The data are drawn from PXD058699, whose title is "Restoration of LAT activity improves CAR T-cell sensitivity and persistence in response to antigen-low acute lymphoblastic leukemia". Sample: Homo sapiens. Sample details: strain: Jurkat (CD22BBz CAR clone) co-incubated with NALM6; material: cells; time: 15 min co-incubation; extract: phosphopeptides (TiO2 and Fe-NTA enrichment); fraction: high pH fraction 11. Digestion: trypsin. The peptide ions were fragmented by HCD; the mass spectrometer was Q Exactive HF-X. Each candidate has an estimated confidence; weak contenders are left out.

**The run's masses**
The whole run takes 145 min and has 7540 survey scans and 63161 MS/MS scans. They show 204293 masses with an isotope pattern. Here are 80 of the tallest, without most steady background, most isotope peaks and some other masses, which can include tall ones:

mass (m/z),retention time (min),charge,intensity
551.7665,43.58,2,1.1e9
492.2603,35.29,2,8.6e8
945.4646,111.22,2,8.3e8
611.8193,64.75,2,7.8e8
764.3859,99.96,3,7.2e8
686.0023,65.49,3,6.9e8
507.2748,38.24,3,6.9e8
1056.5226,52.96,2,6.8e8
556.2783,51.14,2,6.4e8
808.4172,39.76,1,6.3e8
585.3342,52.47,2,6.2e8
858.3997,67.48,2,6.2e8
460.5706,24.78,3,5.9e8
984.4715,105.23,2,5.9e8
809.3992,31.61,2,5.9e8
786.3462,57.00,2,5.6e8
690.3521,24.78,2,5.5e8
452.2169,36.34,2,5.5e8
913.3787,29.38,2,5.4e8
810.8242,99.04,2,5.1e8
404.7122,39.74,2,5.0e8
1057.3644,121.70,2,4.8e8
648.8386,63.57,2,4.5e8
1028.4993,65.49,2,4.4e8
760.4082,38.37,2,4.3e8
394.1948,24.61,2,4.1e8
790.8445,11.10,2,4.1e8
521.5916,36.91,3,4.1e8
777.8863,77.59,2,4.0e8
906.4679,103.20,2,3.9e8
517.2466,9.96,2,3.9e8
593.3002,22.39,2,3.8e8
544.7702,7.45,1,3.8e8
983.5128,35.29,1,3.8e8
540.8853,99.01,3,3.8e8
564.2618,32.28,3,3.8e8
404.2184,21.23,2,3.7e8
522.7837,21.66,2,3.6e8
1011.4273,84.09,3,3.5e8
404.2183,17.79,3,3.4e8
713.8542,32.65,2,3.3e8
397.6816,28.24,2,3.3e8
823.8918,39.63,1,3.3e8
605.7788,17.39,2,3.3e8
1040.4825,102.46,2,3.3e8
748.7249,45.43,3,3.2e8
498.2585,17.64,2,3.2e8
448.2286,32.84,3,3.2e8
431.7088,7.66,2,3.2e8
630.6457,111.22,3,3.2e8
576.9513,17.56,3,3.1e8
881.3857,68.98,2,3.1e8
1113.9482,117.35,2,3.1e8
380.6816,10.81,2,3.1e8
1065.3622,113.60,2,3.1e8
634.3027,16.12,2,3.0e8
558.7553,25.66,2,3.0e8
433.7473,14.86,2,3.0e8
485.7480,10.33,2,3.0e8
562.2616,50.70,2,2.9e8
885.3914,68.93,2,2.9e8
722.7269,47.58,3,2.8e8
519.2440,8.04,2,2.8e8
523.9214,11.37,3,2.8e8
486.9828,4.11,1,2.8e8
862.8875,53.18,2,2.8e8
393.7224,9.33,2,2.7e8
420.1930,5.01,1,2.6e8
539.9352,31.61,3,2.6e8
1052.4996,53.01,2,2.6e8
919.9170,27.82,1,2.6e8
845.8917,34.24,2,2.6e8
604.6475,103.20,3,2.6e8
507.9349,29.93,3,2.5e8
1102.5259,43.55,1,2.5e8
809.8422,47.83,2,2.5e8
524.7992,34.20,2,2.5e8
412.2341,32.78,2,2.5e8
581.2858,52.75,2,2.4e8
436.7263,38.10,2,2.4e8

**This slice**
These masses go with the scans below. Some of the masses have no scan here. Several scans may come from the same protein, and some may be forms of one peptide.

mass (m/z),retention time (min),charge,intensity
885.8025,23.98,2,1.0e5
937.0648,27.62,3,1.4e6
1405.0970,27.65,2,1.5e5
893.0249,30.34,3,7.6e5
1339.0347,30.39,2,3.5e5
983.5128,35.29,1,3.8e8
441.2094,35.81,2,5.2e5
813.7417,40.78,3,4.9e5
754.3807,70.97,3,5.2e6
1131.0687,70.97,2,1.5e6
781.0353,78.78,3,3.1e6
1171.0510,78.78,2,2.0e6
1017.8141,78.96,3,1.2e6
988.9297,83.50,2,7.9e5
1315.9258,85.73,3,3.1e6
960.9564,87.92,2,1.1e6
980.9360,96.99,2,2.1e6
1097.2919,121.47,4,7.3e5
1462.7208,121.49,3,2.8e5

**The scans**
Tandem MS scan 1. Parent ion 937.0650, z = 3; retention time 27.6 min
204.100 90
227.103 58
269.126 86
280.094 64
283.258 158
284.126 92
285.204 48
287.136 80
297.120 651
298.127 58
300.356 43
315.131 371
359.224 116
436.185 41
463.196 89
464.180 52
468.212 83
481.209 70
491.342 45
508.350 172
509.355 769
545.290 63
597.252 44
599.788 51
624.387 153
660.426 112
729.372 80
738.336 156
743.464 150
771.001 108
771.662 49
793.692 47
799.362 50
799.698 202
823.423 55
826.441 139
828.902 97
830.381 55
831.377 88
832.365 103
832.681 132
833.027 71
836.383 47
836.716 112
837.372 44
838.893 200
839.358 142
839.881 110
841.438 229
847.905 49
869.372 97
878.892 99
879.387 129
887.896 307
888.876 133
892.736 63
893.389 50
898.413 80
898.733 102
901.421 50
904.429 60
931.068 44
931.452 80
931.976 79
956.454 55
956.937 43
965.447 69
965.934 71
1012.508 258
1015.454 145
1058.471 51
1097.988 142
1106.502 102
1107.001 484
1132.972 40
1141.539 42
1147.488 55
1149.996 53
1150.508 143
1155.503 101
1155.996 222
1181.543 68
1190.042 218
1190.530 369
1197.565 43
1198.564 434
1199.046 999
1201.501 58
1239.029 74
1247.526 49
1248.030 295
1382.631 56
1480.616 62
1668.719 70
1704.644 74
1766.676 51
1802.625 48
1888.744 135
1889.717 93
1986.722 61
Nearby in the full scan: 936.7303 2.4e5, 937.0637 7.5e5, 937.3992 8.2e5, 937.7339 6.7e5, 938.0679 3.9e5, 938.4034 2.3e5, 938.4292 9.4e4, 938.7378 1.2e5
Fragment ions: y2 at 283.258, y4 at 509.355, y5 at 624.387, y7 at 826.441, y9 at 1012.508, y10 at 1141.539, y11 at 1198.564, y11++ at 599.788, y16 at 1766.676, y21++ at 1155.996, y23++ at 1248.030, b3 at 315.131, y4-H2O at 491.342, y11-NH3 at 1181.543, y13-H3PO4 at 1382.631, y16-H3PO4 at 1668.719, y18-H3PO4++ at 965.447, y20-H3PO4++ at 1058.471, y21-H3PO4++ at 1107.001, y21-NH3++ at 1147.488, y22-H3PO4++ at 1150.508, y23-H3PO4++ at 1199.046, y23-H2O++ at 1239.029, b3-H2O at 297.120, b5-H2O at 481.209, a3 at 287.136, prec-H2O+++ at 931.068, int(PE) at 227.103, int(PAD) at 284.126, int(PEK[Label:2H(4)]) at 359.224, int(PSPAD) at 468.212, int(PADEK[Label:2H(4)]) at 545.290, int(PSPADE) at 597.252
Proposed peptide: EGQPSPADEK[Label:2H(4)]GNDS[Phospho]DGEGESDDPEK[Label:2H(4)]K[Label:2H(4)], probability 99%
From: Vacuolar protein sorting-associated protein 4B (VPS4B, O75351)

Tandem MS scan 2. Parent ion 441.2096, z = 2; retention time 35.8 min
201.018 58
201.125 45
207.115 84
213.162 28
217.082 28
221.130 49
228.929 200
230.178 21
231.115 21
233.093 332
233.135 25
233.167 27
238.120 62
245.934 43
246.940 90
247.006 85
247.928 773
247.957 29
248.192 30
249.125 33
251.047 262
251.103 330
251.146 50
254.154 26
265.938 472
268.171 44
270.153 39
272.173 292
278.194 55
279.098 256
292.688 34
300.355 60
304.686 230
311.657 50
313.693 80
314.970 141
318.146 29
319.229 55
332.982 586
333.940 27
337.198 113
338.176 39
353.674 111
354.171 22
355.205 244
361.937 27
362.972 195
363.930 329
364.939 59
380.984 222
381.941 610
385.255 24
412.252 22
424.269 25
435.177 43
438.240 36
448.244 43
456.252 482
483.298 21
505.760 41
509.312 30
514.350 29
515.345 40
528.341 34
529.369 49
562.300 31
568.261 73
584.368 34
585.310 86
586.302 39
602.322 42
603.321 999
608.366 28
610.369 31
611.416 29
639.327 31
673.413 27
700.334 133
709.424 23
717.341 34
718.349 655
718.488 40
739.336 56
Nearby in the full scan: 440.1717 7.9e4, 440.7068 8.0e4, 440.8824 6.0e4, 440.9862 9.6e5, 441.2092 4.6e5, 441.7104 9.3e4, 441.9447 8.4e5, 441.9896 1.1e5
Fragment ions: y2 at 268.171, y3 at 355.205, y4 at 456.252, y5 at 603.321, y6 at 718.349, b2 at 279.098, y2-NH3 at 251.146, y3-H2O at 337.198, y3-NH3 at 338.176, y4-H2O at 438.240, y5-H2O at 585.310, y6-H2O at 700.334, a2 at 251.103
Proposed peptide: YDFTSSR[Label:13C(6)], probability 99%
From: Very-long-chain enoyl-CoA reductase (TECR, Q9NZ01)

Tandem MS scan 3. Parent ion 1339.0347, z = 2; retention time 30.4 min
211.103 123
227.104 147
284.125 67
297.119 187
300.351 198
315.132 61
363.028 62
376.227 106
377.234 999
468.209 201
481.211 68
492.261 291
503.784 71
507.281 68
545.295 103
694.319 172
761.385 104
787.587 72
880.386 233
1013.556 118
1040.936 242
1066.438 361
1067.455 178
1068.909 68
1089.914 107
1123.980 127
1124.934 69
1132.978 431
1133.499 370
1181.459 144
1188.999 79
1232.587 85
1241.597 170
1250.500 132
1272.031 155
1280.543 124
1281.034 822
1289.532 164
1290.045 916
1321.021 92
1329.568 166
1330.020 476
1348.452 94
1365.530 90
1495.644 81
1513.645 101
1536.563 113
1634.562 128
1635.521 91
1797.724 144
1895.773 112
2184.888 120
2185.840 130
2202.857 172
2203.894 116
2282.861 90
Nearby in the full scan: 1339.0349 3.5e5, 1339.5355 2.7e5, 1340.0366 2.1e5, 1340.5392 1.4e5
Relative to scan 1, this peptide measures about 132.12 Da lighter. The peaks in common include scan 1's b3. Moved by the same mass: that scan's y4 to 377.234 (y3 here), y5 to 492.261 (y4 here), y7 to 694.319 (y6 here), y9 to 880.386 (y8 here), y11 to 1066.438 (y10 here).
Fragment ions: y3 at 377.234, y4 at 492.261, y6 at 694.319, y8 at 880.386, y10 at 1066.438, y11 at 1181.459, y12 at 1348.452, y15 at 1634.562, y20++ at 1089.914, b3 at 315.132, b13 at 1329.568, b21 at 2185.840, y12-H3PO4 at 1250.500, y13-H3PO4 at 1365.530, y15-H3PO4 at 1536.563, y17-H3PO4 at 1797.724, y20-H3PO4++ at 1040.936, y21-NH3++ at 1124.934, y22-H3PO4++ at 1132.978, b3-H2O at 297.119, b5-H2O at 481.211, b15-H3PO4 at 1513.645, b22-H3PO4 at 2202.857, prec-H3PO4++ at 1290.045, prec-H2O++ at 1330.020, int(PE) at 227.104, int(PAD) at 284.125, int(PSPAD) at 468.209
Proposed peptide: EGQPSPADEK[Label:2H(4)]GNDS[Phospho]DGEGESDDPEK[Label:2H(4)], probability 99%
From: Vacuolar protein sorting-associated protein 4B (VPS4B, O75351)

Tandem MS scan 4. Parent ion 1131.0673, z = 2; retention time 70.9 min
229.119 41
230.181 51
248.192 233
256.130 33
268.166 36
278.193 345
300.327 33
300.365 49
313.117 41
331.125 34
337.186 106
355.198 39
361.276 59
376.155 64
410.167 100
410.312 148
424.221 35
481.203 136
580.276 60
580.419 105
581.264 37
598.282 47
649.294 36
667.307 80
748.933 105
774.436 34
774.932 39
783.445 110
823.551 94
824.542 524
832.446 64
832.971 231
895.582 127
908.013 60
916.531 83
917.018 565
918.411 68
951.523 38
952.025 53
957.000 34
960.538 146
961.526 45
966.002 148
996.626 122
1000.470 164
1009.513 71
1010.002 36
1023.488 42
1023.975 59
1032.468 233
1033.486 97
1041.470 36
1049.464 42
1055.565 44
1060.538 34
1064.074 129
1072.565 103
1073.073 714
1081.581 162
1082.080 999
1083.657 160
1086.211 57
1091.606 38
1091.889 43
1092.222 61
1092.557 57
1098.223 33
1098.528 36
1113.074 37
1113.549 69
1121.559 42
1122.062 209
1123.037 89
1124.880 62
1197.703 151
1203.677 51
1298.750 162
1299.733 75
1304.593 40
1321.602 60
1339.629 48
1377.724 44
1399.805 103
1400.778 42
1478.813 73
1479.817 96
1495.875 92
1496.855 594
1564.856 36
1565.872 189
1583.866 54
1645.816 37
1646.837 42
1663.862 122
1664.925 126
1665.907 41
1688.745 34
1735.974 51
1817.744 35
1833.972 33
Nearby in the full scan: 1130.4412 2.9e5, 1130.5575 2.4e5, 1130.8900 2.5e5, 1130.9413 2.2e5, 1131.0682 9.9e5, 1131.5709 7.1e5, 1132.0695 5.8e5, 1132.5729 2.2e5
Fragment ions: y2 at 278.193, y3 at 410.312, y5 at 580.419, y7 at 824.542, y8 at 895.582, y9 at 996.626, y10 at 1083.657, y11 at 1197.703, y12 at 1298.750, y13 at 1399.805, y14 at 1496.855, y14++ at 748.933, y15 at 1663.862, y17 at 1833.972, y18++ at 966.002, y19++ at 1009.513, b3 at 331.125, b6 at 598.282, y14-NH3 at 1479.817, y15-H3PO4 at 1565.872, y15-H2O at 1645.816, y15-NH3 at 1646.837, y15-H3PO4++ at 783.445, y16-H3PO4 at 1664.925, y16-H3PO4++ at 832.971, y17-H3PO4 at 1735.974, y18-H3PO4++ at 917.018, y18-H2O++ at 957.000, y19-H3PO4++ at 960.538, b3-H2O at 313.117, b4-H2O at 410.167, b5-H2O at 481.203, b6-H2O at 580.276, b6-NH3 at 581.264, b7-H3PO4 at 667.307, b14-H3PO4 at 1339.629, prec-H3PO4++ at 1082.080, prec-H2O++ at 1122.062, int(K[Label:2H(4)]P) at 230.181, int(SPA) at 256.130, int(PAV) at 268.166, int(SPAV) at 355.198
Proposed peptide: ENSPAVS[Phospho]PTTNSTAPFGLK[Label:2H(4)]PR[Label:13C(6)], probability 99%
From: Leucine-rich repeat and calponin homology domain-containing protein 1 (LRCH1, Q9Y2L9)

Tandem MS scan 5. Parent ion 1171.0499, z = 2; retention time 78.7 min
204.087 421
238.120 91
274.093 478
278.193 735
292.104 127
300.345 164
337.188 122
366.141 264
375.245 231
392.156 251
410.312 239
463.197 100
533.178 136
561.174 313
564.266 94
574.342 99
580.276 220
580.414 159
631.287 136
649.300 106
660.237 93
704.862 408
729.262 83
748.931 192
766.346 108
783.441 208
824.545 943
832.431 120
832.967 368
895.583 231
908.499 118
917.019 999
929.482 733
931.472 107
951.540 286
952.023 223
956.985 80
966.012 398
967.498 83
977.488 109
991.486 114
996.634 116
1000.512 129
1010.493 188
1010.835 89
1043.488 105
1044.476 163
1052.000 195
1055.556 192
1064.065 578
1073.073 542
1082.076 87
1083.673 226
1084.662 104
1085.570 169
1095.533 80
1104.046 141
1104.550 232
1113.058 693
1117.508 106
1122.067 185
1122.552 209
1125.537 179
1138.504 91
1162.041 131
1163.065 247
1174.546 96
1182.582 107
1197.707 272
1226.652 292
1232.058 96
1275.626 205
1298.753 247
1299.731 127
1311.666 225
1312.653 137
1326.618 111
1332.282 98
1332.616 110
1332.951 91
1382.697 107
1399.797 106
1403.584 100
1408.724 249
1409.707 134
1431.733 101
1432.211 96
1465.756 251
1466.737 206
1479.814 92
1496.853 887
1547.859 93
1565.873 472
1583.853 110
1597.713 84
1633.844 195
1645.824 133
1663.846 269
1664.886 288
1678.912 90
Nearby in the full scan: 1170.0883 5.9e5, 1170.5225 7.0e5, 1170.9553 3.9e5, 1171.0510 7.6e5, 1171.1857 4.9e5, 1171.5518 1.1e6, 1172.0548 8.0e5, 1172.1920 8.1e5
Against scan 4, this peptide measures about 79.97 Da heavier. Recurring here: that scan's y10, y11, y12, y13, y14, y14++, y15 and y18++.
Fragment ions: y2 at 278.193, y3 at 410.312, y5 at 580.414, y7 at 824.545, y8 at 895.583, y9 at 996.634, y10 at 1083.673, y11 at 1197.707, y12 at 1298.753, y13 at 1399.797, y14 at 1496.853, y14++ at 748.931, y15 at 1663.846, y15++ at 832.431, y18++ at 966.012, y14-NH3 at 1479.814, y15-H3PO4 at 1565.873, y15-H2O at 1645.824, y15-H3PO4++ at 783.441, y16-H3PO4++ at 832.967, y18-H3PO4++ at 917.019, y19-H3PO4++ at 1000.512, b5-H2O at 561.174, b6-H3PO4 at 580.276, b6-H2O at 660.237, prec-H3PO4++ at 1122.067, prec-H2O++ at 1162.041
Proposed peptide: ENS[Phospho]PAVS[Phospho]PTTNSTAPFGLK[Label:2H(4)]PR[Label:13C(6)], probability 99%
From: Leucine-rich repeat and calponin homology domain-containing protein 1 (LRCH1, Q9Y2L9)

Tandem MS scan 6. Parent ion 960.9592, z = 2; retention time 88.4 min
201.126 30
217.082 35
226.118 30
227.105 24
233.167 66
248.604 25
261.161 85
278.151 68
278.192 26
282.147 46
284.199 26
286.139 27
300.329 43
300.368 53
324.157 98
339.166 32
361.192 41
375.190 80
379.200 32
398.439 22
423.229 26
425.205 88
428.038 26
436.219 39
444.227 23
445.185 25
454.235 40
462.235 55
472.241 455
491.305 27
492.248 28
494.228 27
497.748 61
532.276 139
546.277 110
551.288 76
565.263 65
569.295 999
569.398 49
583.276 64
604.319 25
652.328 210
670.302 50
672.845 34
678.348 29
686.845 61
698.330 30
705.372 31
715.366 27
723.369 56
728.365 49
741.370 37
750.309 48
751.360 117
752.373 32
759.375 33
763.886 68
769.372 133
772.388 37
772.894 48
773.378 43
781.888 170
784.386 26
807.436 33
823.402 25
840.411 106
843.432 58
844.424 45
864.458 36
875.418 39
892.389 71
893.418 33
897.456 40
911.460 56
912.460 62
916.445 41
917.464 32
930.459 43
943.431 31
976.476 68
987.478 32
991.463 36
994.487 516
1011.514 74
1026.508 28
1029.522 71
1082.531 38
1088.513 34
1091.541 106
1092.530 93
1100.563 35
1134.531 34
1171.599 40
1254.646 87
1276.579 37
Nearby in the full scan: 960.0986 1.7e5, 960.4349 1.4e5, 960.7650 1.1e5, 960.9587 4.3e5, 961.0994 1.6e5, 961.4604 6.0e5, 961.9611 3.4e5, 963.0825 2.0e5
Fragment ions: y4 at 375.190, y5 at 472.241, y6 at 569.295, y7 at 750.309, y9 at 892.389, y10 at 991.463, b2 at 261.161, b7 at 772.388, b8 at 843.432, b9 at 930.459, b10 at 1029.522, b11 at 1100.563, b12 at 1171.599, y5-H2O at 454.235, y6-H2O at 551.288, y7-H3PO4 at 652.328, y8-H3PO4 at 723.369, b9-H2O at 912.460, b10-H2O at 1011.514, b13-H3PO4 at 1254.646, a2 at 233.167, int(PE) at 227.105, int(PPS) at 282.147, int(PST) at 286.139, int(PPE) at 324.157, int(PPPS) at 379.200, int(PPET) at 425.205, int(PPETSA) at 583.276
Proposed peptide: IFPPETSASVAAT[Phospho]PPPSTA, probability 99%
From: Poly [ADP-ribose] polymerase 1 (PARP1, P09874)

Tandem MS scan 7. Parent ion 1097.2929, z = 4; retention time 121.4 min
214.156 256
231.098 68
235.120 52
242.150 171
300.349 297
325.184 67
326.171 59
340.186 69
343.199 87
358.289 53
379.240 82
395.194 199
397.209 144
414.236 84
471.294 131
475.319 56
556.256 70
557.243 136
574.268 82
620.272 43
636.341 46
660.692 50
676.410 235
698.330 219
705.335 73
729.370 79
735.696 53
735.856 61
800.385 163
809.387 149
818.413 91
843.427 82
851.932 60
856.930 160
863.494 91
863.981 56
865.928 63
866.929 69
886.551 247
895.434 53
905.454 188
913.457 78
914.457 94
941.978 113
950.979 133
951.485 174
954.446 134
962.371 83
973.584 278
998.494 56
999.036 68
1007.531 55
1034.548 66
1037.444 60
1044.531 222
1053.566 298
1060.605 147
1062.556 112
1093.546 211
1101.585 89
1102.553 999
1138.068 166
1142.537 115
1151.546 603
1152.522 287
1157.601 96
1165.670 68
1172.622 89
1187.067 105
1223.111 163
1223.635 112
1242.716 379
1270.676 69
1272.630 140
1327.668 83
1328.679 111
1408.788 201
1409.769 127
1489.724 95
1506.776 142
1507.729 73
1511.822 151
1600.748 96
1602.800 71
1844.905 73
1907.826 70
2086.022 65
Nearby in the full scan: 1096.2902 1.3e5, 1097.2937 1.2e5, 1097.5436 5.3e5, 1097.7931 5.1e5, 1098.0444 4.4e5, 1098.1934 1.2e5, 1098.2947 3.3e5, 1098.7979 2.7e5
Fragment ions: y3 at 379.240, y6 at 676.410, y8 at 886.551, y9 at 973.584, y12 at 1242.716, y14 at 1506.776, y17++ at 954.446, y21++ at 1151.546, y22++ at 1187.067, b2 at 242.150, b3 at 343.199, b4 at 414.236, b5 at 574.268, b8 at 913.457, b14++ at 809.387, b15++ at 865.928, b17++ at 950.979, b18++ at 1007.531, y14-H3PO4 at 1408.788, y14-NH3 at 1489.724, y17-H3PO4++ at 905.454, y21-H3PO4++ at 1102.553, y21-H2O++ at 1142.537, y22-H3PO4++ at 1138.068, y24-H3PO4++ at 1223.111, b3-H2O at 325.184, b3-NH3 at 326.171, b4-NH3 at 397.209, b5-H2O at 556.256, b5-NH3 at 557.243, b8-H2O at 895.434, b13-H2O++ at 735.856, b14-NH3 at 1600.748, b14-H2O++ at 800.385, b15-H2O++ at 856.930, b17-H2O++ at 941.978, b19-NH3++ at 1034.548, a2 at 214.156, int(PH) at 235.120, int(PEL) at 340.186, int(PPAE) at 395.194, int(PHNVQE) at 705.335, b17++ M+1 at 951.485
Proposed peptide: QLTAC[Carbamidomethyl]PELPHNVQEILGLAPPAEPHS[Phospho]PS[Phospho]PTASPLPLSPTR[Label:13C(6)], probability 90%
From: TBC1 domain family member 17 (TBC1D17, Q9HA65)

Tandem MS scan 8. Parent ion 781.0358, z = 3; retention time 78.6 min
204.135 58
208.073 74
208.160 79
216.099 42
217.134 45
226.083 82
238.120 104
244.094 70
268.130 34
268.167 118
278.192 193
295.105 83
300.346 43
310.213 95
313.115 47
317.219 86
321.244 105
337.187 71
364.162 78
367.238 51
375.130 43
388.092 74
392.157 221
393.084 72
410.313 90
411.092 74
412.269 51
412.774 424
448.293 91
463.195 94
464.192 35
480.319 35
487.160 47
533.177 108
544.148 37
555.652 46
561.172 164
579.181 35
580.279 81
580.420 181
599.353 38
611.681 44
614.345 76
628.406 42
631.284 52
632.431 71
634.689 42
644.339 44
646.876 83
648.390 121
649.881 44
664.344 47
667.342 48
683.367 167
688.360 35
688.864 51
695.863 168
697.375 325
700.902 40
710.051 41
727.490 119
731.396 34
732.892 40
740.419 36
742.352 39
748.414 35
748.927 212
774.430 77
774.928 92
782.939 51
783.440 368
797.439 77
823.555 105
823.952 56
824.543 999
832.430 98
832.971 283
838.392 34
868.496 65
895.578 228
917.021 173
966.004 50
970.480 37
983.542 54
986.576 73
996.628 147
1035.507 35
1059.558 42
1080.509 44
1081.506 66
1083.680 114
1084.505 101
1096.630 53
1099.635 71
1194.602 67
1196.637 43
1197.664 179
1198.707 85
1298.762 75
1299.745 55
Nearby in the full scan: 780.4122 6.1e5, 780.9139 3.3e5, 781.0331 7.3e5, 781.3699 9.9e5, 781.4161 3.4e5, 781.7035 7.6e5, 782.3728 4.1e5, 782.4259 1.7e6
The same neutral mass as scan 5, at another charge and at about the same time. The peaks in common include that scan's y5, y7, y8, y9, y12, y14++, y15++ and y18++.
Fragment ions: y2 at 278.192, y3 at 410.313, y5 at 580.420, y6 at 727.490, y7 at 824.543, y7++ at 412.774, y8 at 895.578, y8++ at 448.293, y9 at 996.628, y11++ at 599.353, y12 at 1298.762, y12++ at 649.881, y14++ at 748.927, y15++ at 832.430, y18++ at 966.004, y18+++ at 644.339, b2 at 244.094, b3 at 411.092, b5 at 579.181, y14-NH3++ at 740.419, y15-H3PO4++ at 783.440, y16-H3PO4++ at 832.971, y17-H3PO4++ at 868.496, y18-H3PO4++ at 917.021, b2-H2O at 226.083, b3-H3PO4 at 313.115, b3-H2O at 393.084, b5-H2O at 561.172, b6-H3PO4 at 580.279, a2 at 216.099, int(PAV) at 268.167
Proposed peptide: ENS[Phospho]PAVS[Phospho]PTTNSTAPFGLK[Label:2H(4)]PR[Label:13C(6)], probability 99%
From: Leucine-rich repeat and calponin homology domain-containing protein 1 (LRCH1, Q9Y2L9)

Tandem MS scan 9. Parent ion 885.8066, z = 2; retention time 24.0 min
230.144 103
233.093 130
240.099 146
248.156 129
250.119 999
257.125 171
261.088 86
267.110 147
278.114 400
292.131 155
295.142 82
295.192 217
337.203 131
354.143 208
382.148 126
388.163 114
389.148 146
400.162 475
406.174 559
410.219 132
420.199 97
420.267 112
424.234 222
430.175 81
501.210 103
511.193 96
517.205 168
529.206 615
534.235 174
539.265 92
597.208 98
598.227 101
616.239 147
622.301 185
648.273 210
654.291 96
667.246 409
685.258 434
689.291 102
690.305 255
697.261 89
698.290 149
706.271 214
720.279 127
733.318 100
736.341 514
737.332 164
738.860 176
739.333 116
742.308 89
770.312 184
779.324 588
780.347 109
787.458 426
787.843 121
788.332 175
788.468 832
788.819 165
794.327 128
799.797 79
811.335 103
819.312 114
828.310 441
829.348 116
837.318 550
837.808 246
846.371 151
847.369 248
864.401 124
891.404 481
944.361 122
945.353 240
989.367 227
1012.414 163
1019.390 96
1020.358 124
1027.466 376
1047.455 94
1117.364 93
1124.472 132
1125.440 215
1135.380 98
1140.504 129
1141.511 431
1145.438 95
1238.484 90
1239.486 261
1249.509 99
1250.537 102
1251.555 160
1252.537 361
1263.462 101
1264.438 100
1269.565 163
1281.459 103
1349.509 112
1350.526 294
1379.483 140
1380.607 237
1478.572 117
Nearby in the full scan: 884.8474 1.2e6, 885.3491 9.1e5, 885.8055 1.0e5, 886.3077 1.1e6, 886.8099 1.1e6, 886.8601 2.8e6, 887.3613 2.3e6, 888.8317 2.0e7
Fragment ions: y6 at 788.332
Proposed peptide: LS[Phospho]ET[Phospho]MC[Carbamidomethyl]TSC[Carbamidomethyl]MC[Carbamidomethyl]VK[Label:2H(4)], probability 20%; alternatively LS[Phospho]ETMC[Carbamidomethyl]T[Phospho]SC[Carbamidomethyl]MC[Carbamidomethyl]VK[Label:2H(4)], probability 10%; alternatively LSET[Phospho]MC[Carbamidomethyl]T[Phospho]SC[Carbamidomethyl]MC[Carbamidomethyl]VK[Label:2H(4)], probability 5%
From: G-protein coupled receptor 52 (GPR52, Q9Y2T5), if the peptide is right

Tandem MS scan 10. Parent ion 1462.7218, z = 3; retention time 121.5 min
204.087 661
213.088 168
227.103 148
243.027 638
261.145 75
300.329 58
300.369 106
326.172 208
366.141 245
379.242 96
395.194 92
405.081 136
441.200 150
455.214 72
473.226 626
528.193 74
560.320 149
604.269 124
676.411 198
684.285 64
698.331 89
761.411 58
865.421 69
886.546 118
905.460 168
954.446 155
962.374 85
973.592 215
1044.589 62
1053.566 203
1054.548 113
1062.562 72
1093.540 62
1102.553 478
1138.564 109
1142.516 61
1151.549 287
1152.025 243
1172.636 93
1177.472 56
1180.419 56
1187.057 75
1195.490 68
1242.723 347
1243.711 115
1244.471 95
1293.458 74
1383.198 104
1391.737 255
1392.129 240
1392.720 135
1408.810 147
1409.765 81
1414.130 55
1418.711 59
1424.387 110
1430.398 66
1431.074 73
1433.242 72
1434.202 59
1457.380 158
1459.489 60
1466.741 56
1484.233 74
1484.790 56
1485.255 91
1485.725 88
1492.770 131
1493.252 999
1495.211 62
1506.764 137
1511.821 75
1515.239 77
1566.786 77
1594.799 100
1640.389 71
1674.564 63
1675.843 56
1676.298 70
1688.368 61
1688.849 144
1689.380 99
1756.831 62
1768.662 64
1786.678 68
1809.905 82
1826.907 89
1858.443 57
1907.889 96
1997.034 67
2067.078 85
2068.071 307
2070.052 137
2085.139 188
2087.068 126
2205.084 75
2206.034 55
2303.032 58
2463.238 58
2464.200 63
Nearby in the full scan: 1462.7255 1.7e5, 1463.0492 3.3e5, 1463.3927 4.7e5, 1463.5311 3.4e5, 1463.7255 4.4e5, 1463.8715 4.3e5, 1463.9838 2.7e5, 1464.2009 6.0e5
The same neutral mass as scan 7, at another charge and at about the same time. Shared peaks include that scan's y6, y8, y9, y12, y14, y17++, y21++ and y22++.
Fragment ions: y3 at 379.242, y6 at 676.411, y8 at 886.546, y9 at 973.592, y12 at 1242.723, y14 at 1506.764, y17 at 1907.889, y17++ at 954.446, y21++ at 1151.549, y22++ at 1187.057, y31++ at 1688.849, y34++ at 1858.443, y13-H2O at 1391.737, y13-NH3 at 1392.720, y14-H3PO4 at 1408.810, y17-H3PO4 at 1809.905, y17-H3PO4++ at 905.460, y21-H3PO4++ at 1102.553, y21-H2O++ at 1142.516, y32-H3PO4++ at 1688.368, b3-NH3 at 326.172, b16-NH3 at 1826.907, b18-NH3 at 1997.034, b19-H2O at 2067.078, b19-NH3 at 2068.071, int(PPAE) at 395.194
Proposed peptide: QLTAC[Carbamidomethyl]PELPHNVQEILGLAPPAEPHS[Phospho]PS[Phospho]PTASPLPLSPTR[Label:13C(6)], probability 90%
From: TBC1 domain family member 17 (TBC1D17, Q9HA65)

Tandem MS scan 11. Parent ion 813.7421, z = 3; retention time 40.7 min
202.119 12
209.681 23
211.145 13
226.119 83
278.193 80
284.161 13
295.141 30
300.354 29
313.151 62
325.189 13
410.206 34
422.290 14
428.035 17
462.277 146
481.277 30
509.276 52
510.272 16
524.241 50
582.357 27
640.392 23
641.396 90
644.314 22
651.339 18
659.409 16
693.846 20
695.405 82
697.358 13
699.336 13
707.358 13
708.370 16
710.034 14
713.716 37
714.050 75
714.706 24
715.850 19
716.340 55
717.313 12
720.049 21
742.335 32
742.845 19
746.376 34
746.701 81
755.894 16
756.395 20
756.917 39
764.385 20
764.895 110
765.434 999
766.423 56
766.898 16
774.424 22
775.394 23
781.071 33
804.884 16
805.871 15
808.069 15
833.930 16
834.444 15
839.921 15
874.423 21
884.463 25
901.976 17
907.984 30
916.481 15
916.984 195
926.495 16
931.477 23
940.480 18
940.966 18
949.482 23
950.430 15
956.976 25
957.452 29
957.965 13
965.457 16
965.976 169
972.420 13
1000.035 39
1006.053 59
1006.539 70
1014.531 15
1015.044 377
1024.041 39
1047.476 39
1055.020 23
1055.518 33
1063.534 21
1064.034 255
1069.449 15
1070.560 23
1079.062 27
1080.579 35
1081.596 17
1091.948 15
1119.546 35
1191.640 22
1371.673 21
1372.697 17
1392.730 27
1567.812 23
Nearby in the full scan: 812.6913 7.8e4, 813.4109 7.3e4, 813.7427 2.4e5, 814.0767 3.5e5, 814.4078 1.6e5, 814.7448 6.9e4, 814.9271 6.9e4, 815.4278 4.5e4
Fragment ions: y2 at 278.193, y4 at 462.277, y8 at 950.430, y9 at 1047.476, y9++ at 524.241, y17++ at 965.976, y19++ at 1064.034, b3 at 313.151, b4 at 410.206, b5 at 509.276, b13 at 1392.730, y17-H3PO4++ at 916.984, y17-H2O++ at 956.976, y17-NH3++ at 957.452, y19-H3PO4++ at 1015.044, y19-H2O++ at 1055.020, y19-NH3++ at 1055.518, y20-H3PO4++ at 1079.062, y20-NH3++ at 1119.546, b3-H2O at 295.141, b18-H3PO4++ at 940.480, a5 at 481.277, prec-H3PO4+++ at 781.071, prec-NH3+++ at 808.069, int(VPS) at 284.161, int(QPV) at 325.189, int(PVPSPR[Label:13C(6)]) at 640.392
Proposed peptide: SPQPVPSPR[Label:13C(6)]PQSQPPHSS[Phospho]PSPR[Label:13C(6)], probability 75%; alternatively SPQPVPSPR[Label:13C(6)]PQSQPPHS[Phospho]SPSPR[Label:13C(6)], probability 15%
From: Histone acetyltransferase p300 (EP300, Q09472)

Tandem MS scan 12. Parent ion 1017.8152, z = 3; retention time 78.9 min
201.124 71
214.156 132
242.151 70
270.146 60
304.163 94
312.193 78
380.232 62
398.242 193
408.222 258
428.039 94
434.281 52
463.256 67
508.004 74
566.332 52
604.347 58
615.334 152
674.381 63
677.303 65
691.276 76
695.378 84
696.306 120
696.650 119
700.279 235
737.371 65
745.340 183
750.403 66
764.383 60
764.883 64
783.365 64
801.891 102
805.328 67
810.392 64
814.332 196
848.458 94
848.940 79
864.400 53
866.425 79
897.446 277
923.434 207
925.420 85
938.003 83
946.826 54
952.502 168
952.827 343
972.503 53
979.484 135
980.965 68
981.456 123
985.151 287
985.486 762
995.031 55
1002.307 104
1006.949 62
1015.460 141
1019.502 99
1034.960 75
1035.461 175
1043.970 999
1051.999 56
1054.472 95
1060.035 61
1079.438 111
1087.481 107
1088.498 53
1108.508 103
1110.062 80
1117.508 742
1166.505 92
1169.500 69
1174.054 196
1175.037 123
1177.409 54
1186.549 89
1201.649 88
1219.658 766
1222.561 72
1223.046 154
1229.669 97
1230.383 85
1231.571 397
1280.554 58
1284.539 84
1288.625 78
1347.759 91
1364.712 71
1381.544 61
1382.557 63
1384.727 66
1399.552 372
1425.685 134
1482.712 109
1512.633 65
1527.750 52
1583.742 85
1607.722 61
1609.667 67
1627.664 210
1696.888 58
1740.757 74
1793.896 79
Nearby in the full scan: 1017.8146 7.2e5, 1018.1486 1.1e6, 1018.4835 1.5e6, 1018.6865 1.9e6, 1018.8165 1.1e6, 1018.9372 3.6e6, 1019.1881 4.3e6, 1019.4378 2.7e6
Fragment ions: y4 at 463.256, y7 at 750.403, y12 at 1219.658, y13 at 1347.759, y13++ at 674.381, y18++ at 938.003, y19++ at 995.031, y21++ at 1110.062, b9 at 1177.409, y12-H2O at 1201.649, b9-H3PO4 at 1079.438, prec-H3PO4+++ at 985.151, prec-H3PO4+++ M+1 at 985.486
Proposed peptide: KS[Phospho]QES[Phospho]LTENPSETLKPATSISSISQTK, probability 65%; alternatively KS[Phospho]QESLT[Phospho]ENPSETLKPATSISSISQTK, probability 10%; alternatively KSQES[Phospho]LT[Phospho]ENPSETLKPATSISSISQTK, probability 10%
From: Neurobeachin (NBEA, Q8NFP9)

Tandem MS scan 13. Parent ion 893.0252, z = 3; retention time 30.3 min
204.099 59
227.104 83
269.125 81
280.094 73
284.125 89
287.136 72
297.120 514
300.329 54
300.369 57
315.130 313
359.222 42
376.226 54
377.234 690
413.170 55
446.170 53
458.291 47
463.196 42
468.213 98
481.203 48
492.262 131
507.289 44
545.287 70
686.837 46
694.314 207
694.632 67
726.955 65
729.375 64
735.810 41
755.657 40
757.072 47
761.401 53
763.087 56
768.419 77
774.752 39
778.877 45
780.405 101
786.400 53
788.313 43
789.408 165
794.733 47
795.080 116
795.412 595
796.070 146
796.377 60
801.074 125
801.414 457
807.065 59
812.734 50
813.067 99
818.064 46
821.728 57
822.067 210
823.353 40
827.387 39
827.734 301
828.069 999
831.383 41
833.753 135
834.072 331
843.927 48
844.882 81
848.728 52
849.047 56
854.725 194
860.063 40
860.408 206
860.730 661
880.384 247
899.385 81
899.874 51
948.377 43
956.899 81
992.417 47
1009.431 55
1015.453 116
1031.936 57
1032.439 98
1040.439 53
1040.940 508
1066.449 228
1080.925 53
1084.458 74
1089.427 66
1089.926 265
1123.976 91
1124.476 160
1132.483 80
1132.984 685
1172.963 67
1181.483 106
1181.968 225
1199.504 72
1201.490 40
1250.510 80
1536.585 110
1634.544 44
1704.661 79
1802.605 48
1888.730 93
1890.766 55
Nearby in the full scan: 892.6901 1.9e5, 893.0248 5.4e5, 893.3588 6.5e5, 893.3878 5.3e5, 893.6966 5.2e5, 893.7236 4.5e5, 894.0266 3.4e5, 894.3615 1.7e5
The same neutral mass as scan 3, at another charge and at about the same time. The peaks in common include that scan's b3, y3, y4, y6, y8, y10, y11 and y20++.
Fragment ions: y3 at 377.234, y4 at 492.262, y6 at 694.314, y8 at 880.384, y9 at 1009.431, y10 at 1066.449, y11 at 1181.483, y17++ at 948.377, y20++ at 1089.926, y22++ at 1181.968, y22+++ at 788.313, b3 at 315.130, y3-H2O at 359.222, y15-H3PO4 at 1536.585, y17-H3PO4++ at 899.385, y18-H3PO4++ at 956.899, y20-H3PO4++ at 1040.940, y20-H2O++ at 1080.925, y21-H3PO4++ at 1084.458, y22-H3PO4++ at 1132.984, y22-H2O++ at 1172.963, b3-H2O at 297.120, b5-H2O at 481.203, a3 at 287.136, int(PAD) at 284.125, int(PADE) at 413.170, int(PSPAD) at 468.213, int(PADEK[Label:2H(4)]) at 545.287
Proposed peptide: EGQPSPADEK[Label:2H(4)]GNDS[Phospho]DGEGESDDPEK[Label:2H(4)], probability 99%
From: Vacuolar protein sorting-associated protein 4B (VPS4B, O75351)

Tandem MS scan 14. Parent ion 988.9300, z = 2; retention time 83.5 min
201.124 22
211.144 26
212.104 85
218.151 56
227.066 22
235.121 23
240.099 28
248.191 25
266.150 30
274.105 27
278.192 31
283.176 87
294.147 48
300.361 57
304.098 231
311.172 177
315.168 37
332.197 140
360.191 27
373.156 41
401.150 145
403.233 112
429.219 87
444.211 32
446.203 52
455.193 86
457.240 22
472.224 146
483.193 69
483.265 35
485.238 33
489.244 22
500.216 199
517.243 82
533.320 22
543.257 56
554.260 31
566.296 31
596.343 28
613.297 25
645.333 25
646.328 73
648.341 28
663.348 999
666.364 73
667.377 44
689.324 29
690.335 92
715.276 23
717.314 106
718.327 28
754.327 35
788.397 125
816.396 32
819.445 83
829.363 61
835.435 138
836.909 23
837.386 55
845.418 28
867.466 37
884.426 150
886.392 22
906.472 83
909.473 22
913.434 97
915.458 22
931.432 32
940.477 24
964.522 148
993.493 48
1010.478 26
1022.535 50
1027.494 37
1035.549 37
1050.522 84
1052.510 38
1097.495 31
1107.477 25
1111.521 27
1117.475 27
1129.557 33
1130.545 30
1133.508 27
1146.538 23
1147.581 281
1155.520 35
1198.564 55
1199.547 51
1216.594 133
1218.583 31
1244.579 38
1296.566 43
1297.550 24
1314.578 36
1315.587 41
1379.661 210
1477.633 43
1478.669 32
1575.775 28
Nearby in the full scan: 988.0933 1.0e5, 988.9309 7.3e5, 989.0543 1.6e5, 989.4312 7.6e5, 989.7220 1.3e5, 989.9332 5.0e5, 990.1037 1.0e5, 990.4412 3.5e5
Fragment ions: y2 at 218.151, y3 at 332.197, y4 at 403.233, y5 at 566.296, y6 at 663.348, y8 at 819.445, y9 at 906.472, y10 at 993.493, y11 at 1050.522, y12 at 1147.581, y13 at 1314.578, y14 at 1477.633, y16++ at 837.386, b2 at 304.098, b3 at 401.150, b4 at 500.216, y2-NH3 at 201.124, y3-NH3 at 315.168, y6-NH3 at 646.328, y12-H2O at 1129.557, y12-NH3 at 1130.545, y13-H3PO4 at 1216.594, y13-H2O at 1296.566, y13-NH3 at 1297.550, y14-H3PO4 at 1379.661, y14-H3PO4++ at 690.335, y16-H3PO4 at 1575.775, y16-H3PO4++ at 788.397, y17-H3PO4++ at 845.418, b2-CH4SO at 240.099, b4-NH3 at 483.193, b7-H3PO4 at 829.363, b8-H3PO4 at 886.392, b11-H3PO4 at 1117.475, a3 at 373.156, a4 at 472.224, int(NP) at 212.104, int(NPV) at 311.172, int(PVY) at 360.191, int(PYAN) at 446.203, int(PGSSGV) at 485.238, int(PYANA) at 517.243, y13 M+1 at 1315.587
Proposed peptide: [Acetyl]-M[Oxidation]NPVYS[Phospho]PGSSGVPYANAK, probability 99%
From: Myelin-associated neurite-outgrowth inhibitor (FAM168B, A1KXE4)

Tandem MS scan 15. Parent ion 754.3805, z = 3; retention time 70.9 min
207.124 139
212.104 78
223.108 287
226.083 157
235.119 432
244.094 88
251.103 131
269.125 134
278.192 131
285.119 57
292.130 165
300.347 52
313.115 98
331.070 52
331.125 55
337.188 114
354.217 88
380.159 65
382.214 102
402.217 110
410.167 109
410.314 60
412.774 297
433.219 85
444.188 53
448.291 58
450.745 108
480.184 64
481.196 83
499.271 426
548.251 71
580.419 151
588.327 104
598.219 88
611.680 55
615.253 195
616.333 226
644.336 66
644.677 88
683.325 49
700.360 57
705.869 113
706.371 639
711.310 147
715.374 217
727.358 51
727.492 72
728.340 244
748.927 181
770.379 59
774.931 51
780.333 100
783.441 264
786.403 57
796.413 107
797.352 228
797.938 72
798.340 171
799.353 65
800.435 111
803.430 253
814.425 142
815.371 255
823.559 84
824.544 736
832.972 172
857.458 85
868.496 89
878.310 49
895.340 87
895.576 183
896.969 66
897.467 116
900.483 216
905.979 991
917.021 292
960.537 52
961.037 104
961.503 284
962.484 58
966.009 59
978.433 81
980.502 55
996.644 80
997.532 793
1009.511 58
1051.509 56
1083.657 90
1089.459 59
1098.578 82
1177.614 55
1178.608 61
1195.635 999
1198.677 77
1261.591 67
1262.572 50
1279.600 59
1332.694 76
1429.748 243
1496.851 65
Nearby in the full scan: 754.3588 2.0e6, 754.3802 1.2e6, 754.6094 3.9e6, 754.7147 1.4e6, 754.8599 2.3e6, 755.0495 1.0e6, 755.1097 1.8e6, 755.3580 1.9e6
Same neutral mass as scan 4, at another charge and at about the same time. Shared peaks include scan 4's y5, y7, y8, y10, y14, y14++, y18++ and y19++.
Fragment ions: y2 at 278.192, y3 at 410.314, y5 at 580.419, y6 at 727.492, y7 at 824.544, y7++ at 412.774, y8 at 895.576, y8++ at 448.291, y10 at 1083.657, y14 at 1496.851, y14++ at 748.927, y18++ at 966.009, y19++ at 1009.511, b2 at 244.094, b3 at 331.125, y15-H3PO4++ at 783.441, y16-H3PO4++ at 832.972, y17-H3PO4++ at 868.496, y18-H3PO4++ at 917.021, y19-H3PO4++ at 960.537, b2-H2O at 226.083, b3-H2O at 313.115, b4-H2O at 410.167, y19-H3PO4++ M+1 at 961.037
Proposed peptide: ENSPAVS[Phospho]PTTNSTAPFGLK[Label:2H(4)]PR[Label:13C(6)], probability 99%
From: Leucine-rich repeat and calponin homology domain-containing protein 1 (LRCH1, Q9Y2L9)

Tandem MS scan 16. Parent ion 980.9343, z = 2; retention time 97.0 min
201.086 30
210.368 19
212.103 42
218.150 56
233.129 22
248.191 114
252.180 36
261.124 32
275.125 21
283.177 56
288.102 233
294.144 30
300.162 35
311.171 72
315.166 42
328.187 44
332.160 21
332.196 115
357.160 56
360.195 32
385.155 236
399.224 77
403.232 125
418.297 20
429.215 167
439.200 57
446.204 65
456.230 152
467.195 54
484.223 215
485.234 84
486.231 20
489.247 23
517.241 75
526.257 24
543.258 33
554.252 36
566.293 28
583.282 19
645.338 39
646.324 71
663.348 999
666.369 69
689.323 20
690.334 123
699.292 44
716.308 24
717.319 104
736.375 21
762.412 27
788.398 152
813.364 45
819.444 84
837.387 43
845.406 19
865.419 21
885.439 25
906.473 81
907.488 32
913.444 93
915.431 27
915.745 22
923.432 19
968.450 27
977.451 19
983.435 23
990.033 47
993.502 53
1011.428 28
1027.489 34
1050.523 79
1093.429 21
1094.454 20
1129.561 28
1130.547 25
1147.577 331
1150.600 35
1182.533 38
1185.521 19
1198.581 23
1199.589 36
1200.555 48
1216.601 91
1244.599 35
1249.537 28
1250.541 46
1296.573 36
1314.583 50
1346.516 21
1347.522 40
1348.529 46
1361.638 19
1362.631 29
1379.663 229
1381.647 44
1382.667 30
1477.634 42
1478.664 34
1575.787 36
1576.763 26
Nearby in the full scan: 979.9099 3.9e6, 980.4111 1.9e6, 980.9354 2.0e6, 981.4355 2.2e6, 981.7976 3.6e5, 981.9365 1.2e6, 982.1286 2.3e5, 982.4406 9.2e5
Relative to scan 14, the neutral mass is about 15.99 Da lighter. Shared peaks include scan 14's y8, y9, y10, y11, y12, y13, y14 and y16++. Moved by the same mass: scan 14's b2 to 288.102, b3 to 385.155, b4 to 484.223.
Fragment ions: y2 at 218.150, y3 at 332.196, y4 at 403.232, y5 at 566.293, y6 at 663.348, y7 at 762.412, y8 at 819.444, y9 at 906.473, y10 at 993.502, y11 at 1050.523, y12 at 1147.577, y13 at 1314.583, y14 at 1477.634, y16++ at 837.387, b2 at 288.102, b3 at 385.155, b4 at 484.223, y3-NH3 at 315.166, y6-NH3 at 646.324, y12-H2O at 1129.561, y12-NH3 at 1130.547, y13-H3PO4 at 1216.601, y13-H2O at 1296.573, y14-H3PO4 at 1379.663, y14-H3PO4++ at 690.334, y16-H3PO4 at 1575.787, y16-H3PO4++ at 788.398, y17-H3PO4++ at 845.406, b4-NH3 at 467.195, b6-H3PO4 at 716.308, b7-H3PO4 at 813.364, b12-H3PO4 at 1200.555, a3 at 357.160, a4 at 456.230, int(NP) at 212.103, int(PY-CO) at 233.129, int(PY) at 261.124, int(NPV) at 311.171, int(PYA) at 332.160, int(PVY) at 360.195, int(PYAN) at 446.204, int(PGSSGV) at 485.234, int(PYANA) at 517.241
Proposed peptide: [Acetyl]-MNPVYS[Phospho]PGSSGVPYANAK, probability 99%
From: Myelin-associated neurite-outgrowth inhibitor (FAM168B, A1KXE4)

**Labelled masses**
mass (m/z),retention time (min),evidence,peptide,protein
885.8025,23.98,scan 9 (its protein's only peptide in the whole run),LS[Phospho]ET[Phospho]MC[Carbamidomethyl]TSC[Carbamidomethyl]MC[Carbamidomethyl]VK[Label:2H(4)] (only a guess),"GPR52, if the peptide is right (rests on one peptide)"
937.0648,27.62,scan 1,EGQPSPADEK[Label:2H(4)]GNDS[Phospho]DGEGESDDPEK[Label:2H(4)]K[Label:2H(4)],VPS4B
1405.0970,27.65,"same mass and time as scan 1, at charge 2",EGQPSPADEK[Label:2H(4)]GNDS[Phospho]DGEGESDDPEK[Label:2H(4)]K[Label:2H(4)],VPS4B
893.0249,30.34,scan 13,EGQPSPADEK[Label:2H(4)]GNDS[Phospho]DGEGESDDPEK[Label:2H(4)],VPS4B
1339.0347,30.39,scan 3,EGQPSPADEK[Label:2H(4)]GNDS[Phospho]DGEGESDDPEK[Label:2H(4)],VPS4B
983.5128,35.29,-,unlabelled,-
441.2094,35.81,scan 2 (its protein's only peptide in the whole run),YDFTSSR[Label:13C(6)],TECR (rests on one peptide)
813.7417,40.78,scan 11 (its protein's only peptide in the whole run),SPQPVPSPR[Label:13C(6)]PQSQPPHSS[Phospho]PSPR[Label:13C(6)] (site uncertain),EP300 (rests on one peptide)
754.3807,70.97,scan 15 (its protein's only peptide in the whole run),ENSPAVS[Phospho]PTTNSTAPFGLK[Label:2H(4)]PR[Label:13C(6)],LRCH1 (rests on one peptide)
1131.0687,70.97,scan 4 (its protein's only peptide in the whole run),ENSPAVS[Phospho]PTTNSTAPFGLK[Label:2H(4)]PR[Label:13C(6)],LRCH1 (rests on one peptide)
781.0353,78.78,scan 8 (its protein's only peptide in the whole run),ENS[Phospho]PAVS[Phospho]PTTNSTAPFGLK[Label:2H(4)]PR[Label:13C(6)],LRCH1 (rests on one peptide)
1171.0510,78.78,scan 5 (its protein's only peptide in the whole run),ENS[Phospho]PAVS[Phospho]PTTNSTAPFGLK[Label:2H(4)]PR[Label:13C(6)],LRCH1 (rests on one peptide)
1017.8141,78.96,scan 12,KS[Phospho]QES[Phospho]LTENPSETLKPATSISSISQTK (site uncertain),NBEA
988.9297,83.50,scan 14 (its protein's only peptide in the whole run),[Acetyl]-M[Oxidation]NPVYS[Phospho]PGSSGVPYANAK,FAM168B (rests on one peptide)
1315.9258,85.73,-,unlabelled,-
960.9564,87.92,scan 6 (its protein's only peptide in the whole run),IFPPETSASVAAT[Phospho]PPPSTA,PARP1 (rests on one peptide)
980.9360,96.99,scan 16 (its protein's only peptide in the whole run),[Acetyl]-MNPVYS[Phospho]PGSSGVPYANAK,FAM168B (rests on one peptide)
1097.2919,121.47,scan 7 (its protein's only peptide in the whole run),QLTAC[Carbamidomethyl]PELPHNVQEILGLAPPAEPHS[Phospho]PS[Phospho]PTASPLPLSPTR[Label:13C(6)],TBC1D17 (rests on one peptide)
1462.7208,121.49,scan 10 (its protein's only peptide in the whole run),QLTAC[Carbamidomethyl]PELPHNVQEILGLAPPAEPHS[Phospho]PS[Phospho]PTASPLPLSPTR[Label:13C(6)],TBC1D17 (rests on one peptide)

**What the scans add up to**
- Scans 1, 3 and 13: 2 peptides of Vacuolar protein sorting-associated protein 4B (VPS4B, O75351). These scans cover residues 89-114 of its 444 residues.